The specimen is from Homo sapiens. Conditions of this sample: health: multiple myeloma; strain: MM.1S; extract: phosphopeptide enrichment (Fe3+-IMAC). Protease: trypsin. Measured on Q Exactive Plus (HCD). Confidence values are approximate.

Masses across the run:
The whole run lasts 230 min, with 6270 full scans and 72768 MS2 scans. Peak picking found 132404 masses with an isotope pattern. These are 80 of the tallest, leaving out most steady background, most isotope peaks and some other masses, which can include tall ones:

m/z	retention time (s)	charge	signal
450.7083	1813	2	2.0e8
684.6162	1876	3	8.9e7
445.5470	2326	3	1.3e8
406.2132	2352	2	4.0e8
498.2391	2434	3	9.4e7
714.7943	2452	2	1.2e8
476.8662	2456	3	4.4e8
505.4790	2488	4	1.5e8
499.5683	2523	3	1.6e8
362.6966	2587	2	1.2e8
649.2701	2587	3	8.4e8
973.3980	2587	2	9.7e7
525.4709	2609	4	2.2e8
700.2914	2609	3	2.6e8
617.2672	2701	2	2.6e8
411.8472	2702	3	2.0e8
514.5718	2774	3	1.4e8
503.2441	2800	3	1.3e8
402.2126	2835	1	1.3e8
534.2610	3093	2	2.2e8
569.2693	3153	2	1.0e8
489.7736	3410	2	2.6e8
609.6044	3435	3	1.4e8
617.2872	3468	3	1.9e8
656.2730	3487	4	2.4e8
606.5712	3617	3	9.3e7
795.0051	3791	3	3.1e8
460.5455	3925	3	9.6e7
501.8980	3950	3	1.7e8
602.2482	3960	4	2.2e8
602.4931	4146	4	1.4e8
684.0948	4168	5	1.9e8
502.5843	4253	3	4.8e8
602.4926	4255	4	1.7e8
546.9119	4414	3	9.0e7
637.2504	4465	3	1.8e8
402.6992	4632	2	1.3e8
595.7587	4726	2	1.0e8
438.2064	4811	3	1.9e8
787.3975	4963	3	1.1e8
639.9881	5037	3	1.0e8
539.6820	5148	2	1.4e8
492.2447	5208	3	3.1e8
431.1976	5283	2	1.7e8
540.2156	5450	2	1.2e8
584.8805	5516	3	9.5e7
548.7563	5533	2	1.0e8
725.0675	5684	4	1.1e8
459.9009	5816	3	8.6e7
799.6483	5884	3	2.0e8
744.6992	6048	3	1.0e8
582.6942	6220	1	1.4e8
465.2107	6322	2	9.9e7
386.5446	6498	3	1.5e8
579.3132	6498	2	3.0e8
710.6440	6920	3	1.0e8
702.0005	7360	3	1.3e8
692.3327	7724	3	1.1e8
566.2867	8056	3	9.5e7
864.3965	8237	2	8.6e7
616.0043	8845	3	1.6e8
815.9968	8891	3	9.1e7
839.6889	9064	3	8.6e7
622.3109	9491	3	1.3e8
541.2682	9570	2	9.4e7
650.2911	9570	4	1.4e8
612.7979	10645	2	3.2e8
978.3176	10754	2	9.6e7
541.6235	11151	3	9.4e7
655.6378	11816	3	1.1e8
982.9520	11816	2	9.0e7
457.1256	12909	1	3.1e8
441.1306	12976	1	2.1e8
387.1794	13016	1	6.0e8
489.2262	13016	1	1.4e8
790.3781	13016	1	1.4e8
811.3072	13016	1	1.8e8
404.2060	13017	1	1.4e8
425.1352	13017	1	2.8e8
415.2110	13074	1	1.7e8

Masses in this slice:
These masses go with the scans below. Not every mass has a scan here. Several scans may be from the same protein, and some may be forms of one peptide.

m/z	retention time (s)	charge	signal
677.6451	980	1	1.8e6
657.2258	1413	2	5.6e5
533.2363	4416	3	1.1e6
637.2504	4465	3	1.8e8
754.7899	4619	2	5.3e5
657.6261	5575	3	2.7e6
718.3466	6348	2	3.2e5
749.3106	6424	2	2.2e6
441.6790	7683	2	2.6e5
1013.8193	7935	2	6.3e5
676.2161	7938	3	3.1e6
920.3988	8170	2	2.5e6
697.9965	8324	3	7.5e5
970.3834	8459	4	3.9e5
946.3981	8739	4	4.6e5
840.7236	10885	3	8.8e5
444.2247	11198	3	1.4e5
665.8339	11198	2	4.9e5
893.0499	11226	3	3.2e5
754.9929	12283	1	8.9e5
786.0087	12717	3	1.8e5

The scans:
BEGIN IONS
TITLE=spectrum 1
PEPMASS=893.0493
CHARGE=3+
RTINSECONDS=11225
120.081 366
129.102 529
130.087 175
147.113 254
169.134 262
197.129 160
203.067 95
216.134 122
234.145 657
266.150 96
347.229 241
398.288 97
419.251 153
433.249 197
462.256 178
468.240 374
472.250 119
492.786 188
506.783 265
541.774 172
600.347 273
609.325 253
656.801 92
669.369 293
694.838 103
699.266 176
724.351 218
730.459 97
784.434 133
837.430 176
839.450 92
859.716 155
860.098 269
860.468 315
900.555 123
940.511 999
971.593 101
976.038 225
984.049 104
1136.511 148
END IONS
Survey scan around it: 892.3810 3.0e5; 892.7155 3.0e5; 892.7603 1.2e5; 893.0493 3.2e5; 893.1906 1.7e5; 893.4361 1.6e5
Candidate: unassigned

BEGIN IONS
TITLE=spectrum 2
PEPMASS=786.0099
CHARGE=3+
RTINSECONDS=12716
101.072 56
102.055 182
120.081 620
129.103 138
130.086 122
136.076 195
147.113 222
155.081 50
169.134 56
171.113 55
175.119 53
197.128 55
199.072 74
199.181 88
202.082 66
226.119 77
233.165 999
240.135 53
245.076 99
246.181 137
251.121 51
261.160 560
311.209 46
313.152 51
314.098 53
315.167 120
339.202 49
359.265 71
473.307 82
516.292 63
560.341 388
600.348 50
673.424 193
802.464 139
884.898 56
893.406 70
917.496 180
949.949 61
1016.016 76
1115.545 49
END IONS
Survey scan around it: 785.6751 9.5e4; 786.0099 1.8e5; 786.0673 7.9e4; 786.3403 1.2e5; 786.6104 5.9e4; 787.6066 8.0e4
Candidate: FIIGS(ph)VSEDNS(ph)EDEISNLVK as its M+1 isotope
Probability correct: 0.45
Other contenders: FIIGSVS(ph)EDNS(ph)EDEISNLVK as its M+1 isotope (0.40); FIIGS(ph)VS(ph)EDNSEDEISNLVK as its M+1 isotope (0.15)
Source protein: Acetyl-CoA carboxylase 1 (ACACA, Q13085)
Peak annotations (first sequence): 233.17 (a2) | 120.08 (immonium F) | 261.16 (b2) | 560.34 (y5) | 147.11 (y1) | 673.42 (y6) | 102.06 (immonium E) | 917.50 (y8) | 802.46 (y7) | 129.10 (y1-H2O) | 246.18 (y2) | 130.09 (y1-NH3) | 315.17 (int(ISN)) | 245.08 (int(ED)) | 473.31 (y4) | 359.27 (y3) | 202.08 (int(SN)) | 171.11 (int(IG))

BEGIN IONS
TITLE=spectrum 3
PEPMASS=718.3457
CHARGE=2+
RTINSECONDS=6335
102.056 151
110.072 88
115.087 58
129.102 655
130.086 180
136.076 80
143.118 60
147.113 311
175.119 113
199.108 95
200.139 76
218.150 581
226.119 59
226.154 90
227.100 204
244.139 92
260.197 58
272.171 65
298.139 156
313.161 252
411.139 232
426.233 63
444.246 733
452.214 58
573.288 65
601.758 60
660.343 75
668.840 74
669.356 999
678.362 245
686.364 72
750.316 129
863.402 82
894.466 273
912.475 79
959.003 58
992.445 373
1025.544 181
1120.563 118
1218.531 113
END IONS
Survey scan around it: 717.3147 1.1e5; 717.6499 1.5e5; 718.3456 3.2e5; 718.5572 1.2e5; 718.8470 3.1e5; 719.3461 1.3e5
Candidate: SRS(ph)PLELEPEAK
Probability correct: 0.98
Source protein: DNA damage-binding protein 2 (DDB2, Q92466)
Peak annotations: 669.36 (p-H3PO4^2) | 444.25 (y4) | 129.10 (y1-H2O) | 218.15 (y2) | 992.45 (b8) | 147.11 (y1) | 894.47 (b8-H3PO4) | 313.16 (b3-H3PO4) | 411.14 (b3) | 227.10 (int(EP)) | 1025.54 (y9) | 130.09 (y1-NH3) | 298.14 (int(PEA)) | 102.06 (immonium E) | 750.32 (b6) | 1120.56 (b10-H3PO4) | 1218.53 (b10) | 199.11 (int(EP-CO)) | 244.14 (b2) | 863.40 (b7) | 200.14 (y2-H2O) | 573.29 (y5) | 426.23 (y4-H2O)

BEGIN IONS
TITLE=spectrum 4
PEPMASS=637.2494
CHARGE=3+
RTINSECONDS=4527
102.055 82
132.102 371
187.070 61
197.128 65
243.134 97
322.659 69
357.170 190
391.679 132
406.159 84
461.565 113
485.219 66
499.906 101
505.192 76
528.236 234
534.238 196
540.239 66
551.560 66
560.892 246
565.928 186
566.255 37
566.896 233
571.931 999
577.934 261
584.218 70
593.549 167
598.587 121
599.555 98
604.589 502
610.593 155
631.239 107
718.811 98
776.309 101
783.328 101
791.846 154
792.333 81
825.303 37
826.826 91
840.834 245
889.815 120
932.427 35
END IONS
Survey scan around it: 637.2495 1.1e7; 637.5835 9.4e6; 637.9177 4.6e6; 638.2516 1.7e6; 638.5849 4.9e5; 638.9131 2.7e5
Candidate: WYLLS(ph)EHSGS(ph)VEDDI
Probability correct: 0.10
Other contenders: WYLLSEHS(ph)GS(ph)VEDDI (0.05); WYLLS(ph)EHS(ph)GSVEDDI (0.05)
Source protein: Ankyrin repeat and SOCS box protein 6 (ASB6, Q9NWX5), if the peptide is right
Peak annotations (first sequence): 604.59 (p-H3PO4^3) | 132.10 (y1) | 840.83 (b14-H3PO4^2) | 889.82 (b14^2) | 631.24 (p-H2O^3) | 783.33 (b13-H3PO4^2) | 102.06 (immonium E) | 584.22 (y10^2)

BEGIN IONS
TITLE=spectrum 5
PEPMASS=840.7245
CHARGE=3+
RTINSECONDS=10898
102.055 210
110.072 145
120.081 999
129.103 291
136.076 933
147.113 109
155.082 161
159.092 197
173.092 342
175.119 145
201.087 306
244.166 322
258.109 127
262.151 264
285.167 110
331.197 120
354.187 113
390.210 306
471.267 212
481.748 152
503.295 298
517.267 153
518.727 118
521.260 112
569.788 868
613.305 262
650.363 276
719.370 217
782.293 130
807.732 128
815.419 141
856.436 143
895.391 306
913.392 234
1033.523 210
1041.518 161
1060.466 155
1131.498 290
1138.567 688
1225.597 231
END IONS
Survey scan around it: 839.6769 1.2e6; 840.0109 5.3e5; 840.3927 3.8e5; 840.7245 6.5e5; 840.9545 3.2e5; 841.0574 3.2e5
Candidate: RQS(ph)FGGSLFAYSPGGAHGMLSSPK as its M+1 isotope
Probability correct: 0.90
Other contenders: RQSFGGS(ph)LFAYSPGGAHGMLSSPK as its M+1 isotope (0.05)
Source protein: AT-rich interactive domain-containing protein 3A (ARID3A, Q99856)
Peak annotations (first sequence): 120.08 (immonium F) | 136.08 (immonium Y) | 569.79 (y12^2) | 1138.57 (y12) | 244.17 (y2) | 129.10 (y1-H2O) | 1131.50 (b10) | 613.31 (y13^2) | 913.39 (b8) | 1225.60 (y13) | 719.37 (y7) | 1033.52 (b10-H3PO4) | 1041.52 (y11) | 155.08 (int(PG)) | 1060.47 (b9) | 517.27 (b10-H3PO4^2) | 481.75 (b9-H3PO4^2) | 110.07 (immonium H) | 856.44 (y8) | 815.42 (b8-H3PO4) | 782.29 (b7-H2O) | 807.73 (p-H3PO4^3) | 331.20 (y3) | 354.19 (b3-H3PO4) | 521.26 (y11^2) | 285.17 (b2) | 147.11 (y1)

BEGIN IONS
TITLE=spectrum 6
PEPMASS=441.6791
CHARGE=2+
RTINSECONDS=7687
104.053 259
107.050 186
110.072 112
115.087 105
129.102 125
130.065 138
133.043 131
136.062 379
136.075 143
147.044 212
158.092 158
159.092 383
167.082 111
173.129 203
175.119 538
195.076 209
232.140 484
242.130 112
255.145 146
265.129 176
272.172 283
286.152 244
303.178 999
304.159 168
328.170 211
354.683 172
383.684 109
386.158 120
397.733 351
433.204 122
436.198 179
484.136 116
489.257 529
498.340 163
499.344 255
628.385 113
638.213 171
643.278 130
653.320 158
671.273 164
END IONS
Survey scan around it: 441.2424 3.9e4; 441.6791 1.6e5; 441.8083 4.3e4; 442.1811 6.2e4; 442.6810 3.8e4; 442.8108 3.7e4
Candidate: (pyro)-QT(ph)TWAGR
Probability correct: 0.80
Other contenders: (pyro)-QTT(ph)WAGR (0.15)
Source protein: DENN domain-containing protein 4B (DENND4B, O75064)
Peak annotations (first sequence): 303.18 (y3) | 175.12 (y1) | 489.26 (y4) | 232.14 (y2) | 159.09 (immonium W) | 286.15 (y3-NH3) | 195.08 (b2-H3PO4) | 158.09 (y1-NH3)

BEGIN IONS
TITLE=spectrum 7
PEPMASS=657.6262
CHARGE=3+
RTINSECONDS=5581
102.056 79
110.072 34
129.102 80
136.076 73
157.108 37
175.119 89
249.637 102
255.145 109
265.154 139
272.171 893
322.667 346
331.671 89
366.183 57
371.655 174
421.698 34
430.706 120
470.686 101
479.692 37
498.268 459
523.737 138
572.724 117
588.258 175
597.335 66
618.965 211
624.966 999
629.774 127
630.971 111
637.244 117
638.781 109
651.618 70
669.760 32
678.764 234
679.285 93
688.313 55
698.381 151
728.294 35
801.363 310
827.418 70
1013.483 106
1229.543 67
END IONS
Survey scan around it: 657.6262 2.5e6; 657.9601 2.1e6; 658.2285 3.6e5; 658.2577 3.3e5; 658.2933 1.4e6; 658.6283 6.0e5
Candidate: RRFS(ph)DSEGEETVPEPR
Probability correct: 0.98
Source protein: Battenin (CLN3, Q13286)
Peak annotations: 624.97 (p-H3PO4^3) | 272.17 (y2) | 498.27 (y4) | 322.67 (b5-H3PO4^2) | 801.36 (b14-H3PO4^2) | 678.76 (b11-H2O^2) | 588.26 (b10-H3PO4^2) | 371.66 (b5^2) | 698.38 (y6) | 265.15 (b4-H3PO4^2) | 523.74 (b9-H3PO4^2) | 430.71 (b7-H3PO4^2) | 637.24 (b10^2) | 572.72 (b9^2) | 638.78 (b11-H3PO4^2) | 255.15 (y2-NH3) | 1013.48 (y9) | 249.64 (y4^2) | 470.69 (b7-H2O^2) | 175.12 (y1) | 102.06 (immonium E) | 651.62 (p-H2O^3) | 827.42 (y7) | 597.34 (y5) | 366.18 (b6-H3PO4^2) | 688.31 (b12-H3PO4^2) | 157.11 (b2^2) | 479.69 (b7^2) | 728.29 (b12-H2O^2)

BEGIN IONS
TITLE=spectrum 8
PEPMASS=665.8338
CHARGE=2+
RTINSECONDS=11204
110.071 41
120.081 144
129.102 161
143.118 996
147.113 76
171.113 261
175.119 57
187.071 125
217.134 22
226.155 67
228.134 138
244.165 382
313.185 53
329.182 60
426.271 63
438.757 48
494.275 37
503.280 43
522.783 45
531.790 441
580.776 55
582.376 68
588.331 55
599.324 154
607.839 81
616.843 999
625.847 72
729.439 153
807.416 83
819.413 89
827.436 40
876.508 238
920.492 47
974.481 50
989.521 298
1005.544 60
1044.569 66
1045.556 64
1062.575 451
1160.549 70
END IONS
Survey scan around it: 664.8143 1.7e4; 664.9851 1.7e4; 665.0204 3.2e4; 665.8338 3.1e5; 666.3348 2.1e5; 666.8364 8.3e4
Candidate: GIGEFFRLS(ph)PK
Probability correct: 0.99
Source protein: PCNA-associated factor (PCLAF, Q15004)
Peak annotations: 616.84 (p-H3PO4^2) | 143.12 (a2) | 1062.58 (y9-H3PO4) | 531.79 (y9-H3PO4^2) | 244.17 (y2) | 989.52 (b9-H3PO4) | 171.11 (b2) | 876.51 (y7-H3PO4) | 129.10 (y1-H2O) | 729.44 (y6-H3PO4) | 120.08 (immonium F) | 228.13 (b3) | 187.07 (int(GE)) | 807.42 (b7) | 147.11 (y1) | 1160.55 (y9) | 582.38 (y5-H3PO4) | 226.16 (y2-H2O) | 426.27 (y4-H3PO4) | 1005.54 (y8-H3PO4) | 588.33 (y10-H3PO4^2) | 580.78 (y9^2) | 313.19 (y3-H3PO4) | 974.48 (y7) | 438.76 (y7-H3PO4^2) | 920.49 (b8) | 503.28 (y8-H3PO4^2)

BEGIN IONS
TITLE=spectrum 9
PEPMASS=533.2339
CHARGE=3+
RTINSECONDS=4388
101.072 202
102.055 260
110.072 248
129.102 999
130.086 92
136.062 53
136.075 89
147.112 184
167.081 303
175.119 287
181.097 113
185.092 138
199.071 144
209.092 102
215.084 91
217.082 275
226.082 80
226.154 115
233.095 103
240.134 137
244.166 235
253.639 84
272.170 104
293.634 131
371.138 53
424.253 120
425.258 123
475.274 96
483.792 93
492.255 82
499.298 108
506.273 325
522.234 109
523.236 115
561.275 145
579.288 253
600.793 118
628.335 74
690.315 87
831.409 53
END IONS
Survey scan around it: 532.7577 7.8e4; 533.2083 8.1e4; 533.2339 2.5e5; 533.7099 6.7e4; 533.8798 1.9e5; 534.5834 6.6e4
Candidate: GNQSGRS(ph)PNNPFSR
Probability correct: 0.65
Other contenders: GNQS(ph)GRSPNNPFSR (0.20)
Source protein: Transcription termination factor 2 (TTF2, Q9UNY4)
Peak annotations (first sequence): 506.27 (y4) | 175.12 (y1) | 101.07 (immonium Q) | 600.79 (y11-H3PO4^2) | 253.64 (y4^2) | 831.41 (y7)

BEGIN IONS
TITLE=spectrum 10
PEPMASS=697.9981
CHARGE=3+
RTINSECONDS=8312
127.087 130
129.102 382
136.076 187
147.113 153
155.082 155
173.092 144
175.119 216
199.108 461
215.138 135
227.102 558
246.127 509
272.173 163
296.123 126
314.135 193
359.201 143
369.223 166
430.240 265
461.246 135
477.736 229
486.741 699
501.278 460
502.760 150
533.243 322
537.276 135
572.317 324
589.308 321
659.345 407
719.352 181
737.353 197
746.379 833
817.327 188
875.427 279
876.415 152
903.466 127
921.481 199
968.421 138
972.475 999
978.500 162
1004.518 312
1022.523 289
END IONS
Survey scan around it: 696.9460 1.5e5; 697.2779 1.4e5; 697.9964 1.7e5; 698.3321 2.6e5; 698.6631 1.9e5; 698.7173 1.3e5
Candidate: ELS(ph)RPGDLATPESSAAASPR
Probability correct: 0.99
Source protein: Spermatogenesis-associated protein 2-like protein (SPATA2L, Q8IUW3)
Peak annotations: 972.48 (y10) | 746.38 (y8) | 486.74 (y10^2) | 227.10 (int(PE)) | 199.11 (int(TP)) | 501.28 (y5) | 659.35 (y7) | 572.32 (y6) | 1022.52 (b10-H3PO4) | 875.43 (y9) | 430.24 (y4) | 477.74 (y10-H2O^2) | 175.12 (y1) | 921.48 (b9-H3PO4) | 737.35 (b7-H3PO4) | 314.14 (int(PES)) | 817.33 (b7-H2O) | 272.17 (y2) | 155.08 (int(PG)) | 173.09 (int(AT)) | 359.20 (y3) | 461.25 (b9-H3PO4^2) | 215.14 (a2) | 127.09 (int(PG-CO)) | 296.12 (int(PES-H2O))

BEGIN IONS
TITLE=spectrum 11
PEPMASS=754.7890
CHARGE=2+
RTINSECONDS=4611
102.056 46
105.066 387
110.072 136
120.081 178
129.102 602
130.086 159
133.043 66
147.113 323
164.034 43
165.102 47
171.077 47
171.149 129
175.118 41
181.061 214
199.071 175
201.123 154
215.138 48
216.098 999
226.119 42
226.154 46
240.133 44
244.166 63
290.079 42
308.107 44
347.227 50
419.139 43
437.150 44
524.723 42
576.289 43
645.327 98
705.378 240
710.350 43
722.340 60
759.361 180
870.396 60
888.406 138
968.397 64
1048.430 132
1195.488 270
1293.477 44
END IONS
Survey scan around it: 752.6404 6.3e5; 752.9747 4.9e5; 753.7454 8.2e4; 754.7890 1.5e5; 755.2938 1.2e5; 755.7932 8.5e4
Candidate: SQFC(cam)ENS(ph)NDTVK
Probability correct: 0.99
Source protein: Protein NPAT (NPAT, Q14207)
Peak annotations: 216.10 (b2) | 129.10 (y1-H2O) | 147.11 (y1) | 1195.49 (y10-H3PO4) | 759.36 (y7-H3PO4) | 120.08 (immonium F) | 199.07 (b2-NH3) | 130.09 (y1-NH3) | 201.12 (int(TV)) | 888.41 (y8-H3PO4) | 1048.43 (y9-H3PO4) | 645.33 (y6-H3PO4) | 133.04 (immonium C(cam)) | 347.23 (y3) | 102.06 (immonium E) | 308.11 (int(FC(cam))) | 1293.48 (y10) | 437.15 (int(FC(cam)E)) | 576.29 (y5) | 419.14 (int(FC(cam)E-H2O)) | 290.08 (int(C(cam)E)) | 524.72 (y9-H3PO4^2)

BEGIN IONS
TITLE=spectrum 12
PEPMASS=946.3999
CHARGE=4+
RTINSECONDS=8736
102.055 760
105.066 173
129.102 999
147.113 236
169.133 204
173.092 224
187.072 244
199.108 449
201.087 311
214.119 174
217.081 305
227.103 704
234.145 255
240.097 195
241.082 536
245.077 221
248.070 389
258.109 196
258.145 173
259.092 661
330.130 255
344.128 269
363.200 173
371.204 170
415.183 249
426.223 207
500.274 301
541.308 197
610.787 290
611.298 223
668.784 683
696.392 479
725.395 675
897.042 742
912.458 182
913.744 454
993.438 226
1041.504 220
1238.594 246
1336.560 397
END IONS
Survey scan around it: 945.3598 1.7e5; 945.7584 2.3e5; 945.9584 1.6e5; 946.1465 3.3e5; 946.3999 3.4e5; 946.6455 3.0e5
Candidate: IKEEPVSEEGEEDEEQEAEEEPMDTS(ph)PSGLHSK as its M+2 isotope
Probability correct: 0.80
Other contenders: IKEEPVSEEGEEDEEQEAEEEPMDT(ph)SPSGLHSK as its M+2 isotope (0.10)
Source protein: DNA-directed RNA polymerase III subunit RPC5 (POLR3E, Q9NVU0)
Peak annotations (first sequence): 129.10 (y1-H2O) | 102.06 (immonium E) | 668.78 (y12^2) | 725.40 (y7) | 696.39 (b6) | 1336.56 (y12) | 500.27 (b4) | 344.13 (int(PMD)) | 330.13 (int(EAE)) | 234.15 (y2) | 1238.59 (y12-H3PO4) | 147.11 (y1) | 993.44 (y9) | 1041.50 (b9) | 541.31 (y5) | 912.46 (b8) | 258.15 (int(SGL)) | 363.20 (y7^2) | 371.20 (y3)

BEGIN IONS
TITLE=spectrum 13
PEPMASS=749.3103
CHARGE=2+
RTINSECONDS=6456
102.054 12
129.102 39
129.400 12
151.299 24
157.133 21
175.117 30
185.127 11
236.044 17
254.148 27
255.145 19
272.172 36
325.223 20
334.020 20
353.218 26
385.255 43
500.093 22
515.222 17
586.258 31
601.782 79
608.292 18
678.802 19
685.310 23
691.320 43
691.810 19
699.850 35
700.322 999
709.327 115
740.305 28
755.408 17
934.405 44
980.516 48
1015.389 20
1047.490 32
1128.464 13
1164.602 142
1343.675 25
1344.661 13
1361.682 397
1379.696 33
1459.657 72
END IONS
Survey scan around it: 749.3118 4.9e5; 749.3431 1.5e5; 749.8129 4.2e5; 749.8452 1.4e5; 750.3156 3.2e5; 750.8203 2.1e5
Candidate: DPLT(ph)HTS(ph)NSLPR
Probability correct: 0.15
Other contenders: DPLT(ph)HTSNS(ph)LPR (0.10); DPLT(ph)HT(ph)SNSLPR (0.05)
Source protein: Spastin (SPAST, Q9UBP0), if the peptide is right
Peak annotations (first sequence): 700.32 (p-H3PO4^2) | 385.26 (y3) | 272.17 (y2) | 175.12 (y1) | 740.31 (p-H2O^2) | 1015.39 (b9-H3PO4) | 255.15 (y2-NH3) | 691.81 (y11^2) | 1128.46 (b10-H3PO4)

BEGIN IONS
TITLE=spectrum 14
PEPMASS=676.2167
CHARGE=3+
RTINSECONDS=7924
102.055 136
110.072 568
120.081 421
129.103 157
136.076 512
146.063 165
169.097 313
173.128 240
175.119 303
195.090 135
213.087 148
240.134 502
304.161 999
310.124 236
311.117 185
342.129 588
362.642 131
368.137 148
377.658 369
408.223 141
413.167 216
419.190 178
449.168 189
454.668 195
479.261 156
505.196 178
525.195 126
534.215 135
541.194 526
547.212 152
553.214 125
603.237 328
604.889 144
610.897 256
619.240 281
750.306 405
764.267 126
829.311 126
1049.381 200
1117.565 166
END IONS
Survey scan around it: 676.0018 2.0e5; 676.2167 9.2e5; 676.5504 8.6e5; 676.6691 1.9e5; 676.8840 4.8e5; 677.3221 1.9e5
Candidate: (ac)-MHGHGGYDS(ph)DFS(ph)DDER
Probability correct: 0.99
Source protein: Protein FRA10AC1 (FRA10AC1, Q70Z53)
Peak annotations: 304.16 (y2) | 110.07 (immonium H) | 541.19 (b10-H3PO4^2) | 136.08 (immonium Y) | 120.08 (immonium F) | 750.31 (y6-H3PO4) | 603.24 (y5-H3PO4) | 175.12 (y1) | 619.24 (b6) | 310.12 (b6^2) | 449.17 (b8^2) | 311.12 (b2) | 419.19 (y3) | 505.20 (b4) | 146.06 (a1) | 368.14 (b3) | 102.06 (immonium E) | 534.22 (y4)

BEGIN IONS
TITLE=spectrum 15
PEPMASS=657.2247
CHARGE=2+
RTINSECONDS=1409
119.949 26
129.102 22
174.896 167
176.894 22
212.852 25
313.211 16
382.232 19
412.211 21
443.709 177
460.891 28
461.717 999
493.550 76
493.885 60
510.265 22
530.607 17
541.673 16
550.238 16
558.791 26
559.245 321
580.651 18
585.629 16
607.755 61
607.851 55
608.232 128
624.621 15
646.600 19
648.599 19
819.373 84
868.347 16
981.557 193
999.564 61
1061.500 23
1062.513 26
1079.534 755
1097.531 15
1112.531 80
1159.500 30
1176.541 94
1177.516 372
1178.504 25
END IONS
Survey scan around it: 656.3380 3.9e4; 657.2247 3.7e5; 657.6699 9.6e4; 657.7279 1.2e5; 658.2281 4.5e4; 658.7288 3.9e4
Candidate: VS(ph)GYS(ph)TC(cam)HSR
Probability correct: 0.15
Other contenders: VSGY(ph)S(ph)TC(cam)HSR (0.15); VS(ph)GY(ph)STC(cam)HSR (0.10); VSGY(ph)ST(ph)C(cam)HSR (0.05)
Source protein: EEIG family member 2 (EEIG2, Q5T8I3), if the peptide is right
Peak annotations (first sequence): 559.25 (y4) | 608.23 (p-H3PO4^2)

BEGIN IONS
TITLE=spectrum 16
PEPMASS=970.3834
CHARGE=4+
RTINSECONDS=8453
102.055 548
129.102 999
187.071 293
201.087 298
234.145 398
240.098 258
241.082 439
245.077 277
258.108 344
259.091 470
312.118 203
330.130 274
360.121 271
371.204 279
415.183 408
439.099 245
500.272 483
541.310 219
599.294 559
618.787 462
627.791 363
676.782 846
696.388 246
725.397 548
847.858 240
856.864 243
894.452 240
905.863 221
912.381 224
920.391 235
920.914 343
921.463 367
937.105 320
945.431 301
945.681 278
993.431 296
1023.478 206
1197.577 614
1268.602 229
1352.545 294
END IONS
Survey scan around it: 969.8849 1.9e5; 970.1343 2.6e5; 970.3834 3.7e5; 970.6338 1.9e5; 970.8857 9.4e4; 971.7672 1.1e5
Candidate: IKEEPVS(ph)EEGEEDEEQEAEEEPM(ox)DTS(ph)PSGLHSK as its M+2 isotope
Probability correct: 0.80
Other contenders: IKEEPVS(ph)EEGEEDEEQEAEEEPM(ox)DT(ph)SPSGLHSK as its M+2 isotope (0.10)
Source protein: DNA-directed RNA polymerase III subunit RPC5 (POLR3E, Q9NVU0)
Peak annotations (first sequence): 129.10 (y1-H2O) | 676.78 (y12^2) | 725.40 (y7) | 102.06 (immonium E) | 500.27 (b4) | 234.15 (y2) | 627.79 (y12-H3PO4^2) | 1352.55 (y12) | 371.20 (y3) | 330.13 (int(EAE)) | 360.12 (int(PM(ox)D)) | 696.39 (b6) | 894.45 (b8-H3PO4) | 920.39 (b16-H3PO4^2) | 905.86 (y16^2) | 541.31 (y5) | 312.12 (int(EAE-H2O))

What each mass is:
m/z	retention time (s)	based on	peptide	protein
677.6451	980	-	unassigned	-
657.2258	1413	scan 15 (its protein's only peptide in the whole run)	VS(ph)GYS(ph)TC(cam)HSR (only a guess)	EEIG2, if the peptide is right (rests on one peptide)
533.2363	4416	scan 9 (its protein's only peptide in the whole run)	GNQSGRS(ph)PNNPFSR (site uncertain)	TTF2 (rests on one peptide)
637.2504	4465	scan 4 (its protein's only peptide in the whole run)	WYLLS(ph)EHSGS(ph)VEDDI (only a guess)	ASB6, if the peptide is right (rests on one peptide)
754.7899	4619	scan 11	SQFC(cam)ENS(ph)NDTVK	NPAT
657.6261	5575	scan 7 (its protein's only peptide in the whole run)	RRFS(ph)DSEGEETVPEPR	CLN3 (rests on one peptide)
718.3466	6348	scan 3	SRS(ph)PLELEPEAK	DDB2
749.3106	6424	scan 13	DPLT(ph)HTS(ph)NSLPR (only a guess)	SPAST, if the peptide is right
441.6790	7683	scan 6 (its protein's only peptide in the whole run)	(pyro)-QT(ph)TWAGR (site uncertain)	DENND4B (rests on one peptide)
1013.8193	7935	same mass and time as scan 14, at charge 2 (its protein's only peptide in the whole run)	(ac)-MHGHGGYDS(ph)DFS(ph)DDER	FRA10AC1 (rests on one peptide)
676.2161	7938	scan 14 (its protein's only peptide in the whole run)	(ac)-MHGHGGYDS(ph)DFS(ph)DDER	FRA10AC1 (rests on one peptide)
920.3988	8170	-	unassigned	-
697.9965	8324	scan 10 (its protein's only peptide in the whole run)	ELS(ph)RPGDLATPESSAAASPR	SPATA2L (rests on one peptide)
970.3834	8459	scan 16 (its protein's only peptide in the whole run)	IKEEPVS(ph)EEGEEDEEQEAEEEPM(ox)DTS(ph)PSGLHSK as its M+2 isotope (site uncertain)	POLR3E (rests on one peptide)
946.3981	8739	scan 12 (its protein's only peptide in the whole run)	IKEEPVSEEGEEDEEQEAEEEPMDTS(ph)PSGLHSK as its M+2 isotope (site uncertain)	POLR3E (rests on one peptide)
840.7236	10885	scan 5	RQS(ph)FGGSLFAYSPGGAHGMLSSPK as its M+1 isotope (site uncertain)	ARID3A
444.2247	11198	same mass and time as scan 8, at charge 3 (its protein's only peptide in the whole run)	GIGEFFRLS(ph)PK	PCLAF (rests on one peptide)
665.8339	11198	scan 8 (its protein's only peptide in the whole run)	GIGEFFRLS(ph)PK	PCLAF (rests on one peptide)
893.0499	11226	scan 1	unassigned	-
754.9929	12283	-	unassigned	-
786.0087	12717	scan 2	FIIGS(ph)VSEDNS(ph)EDEISNLVK as its M+1 isotope (site uncertain)	ACACA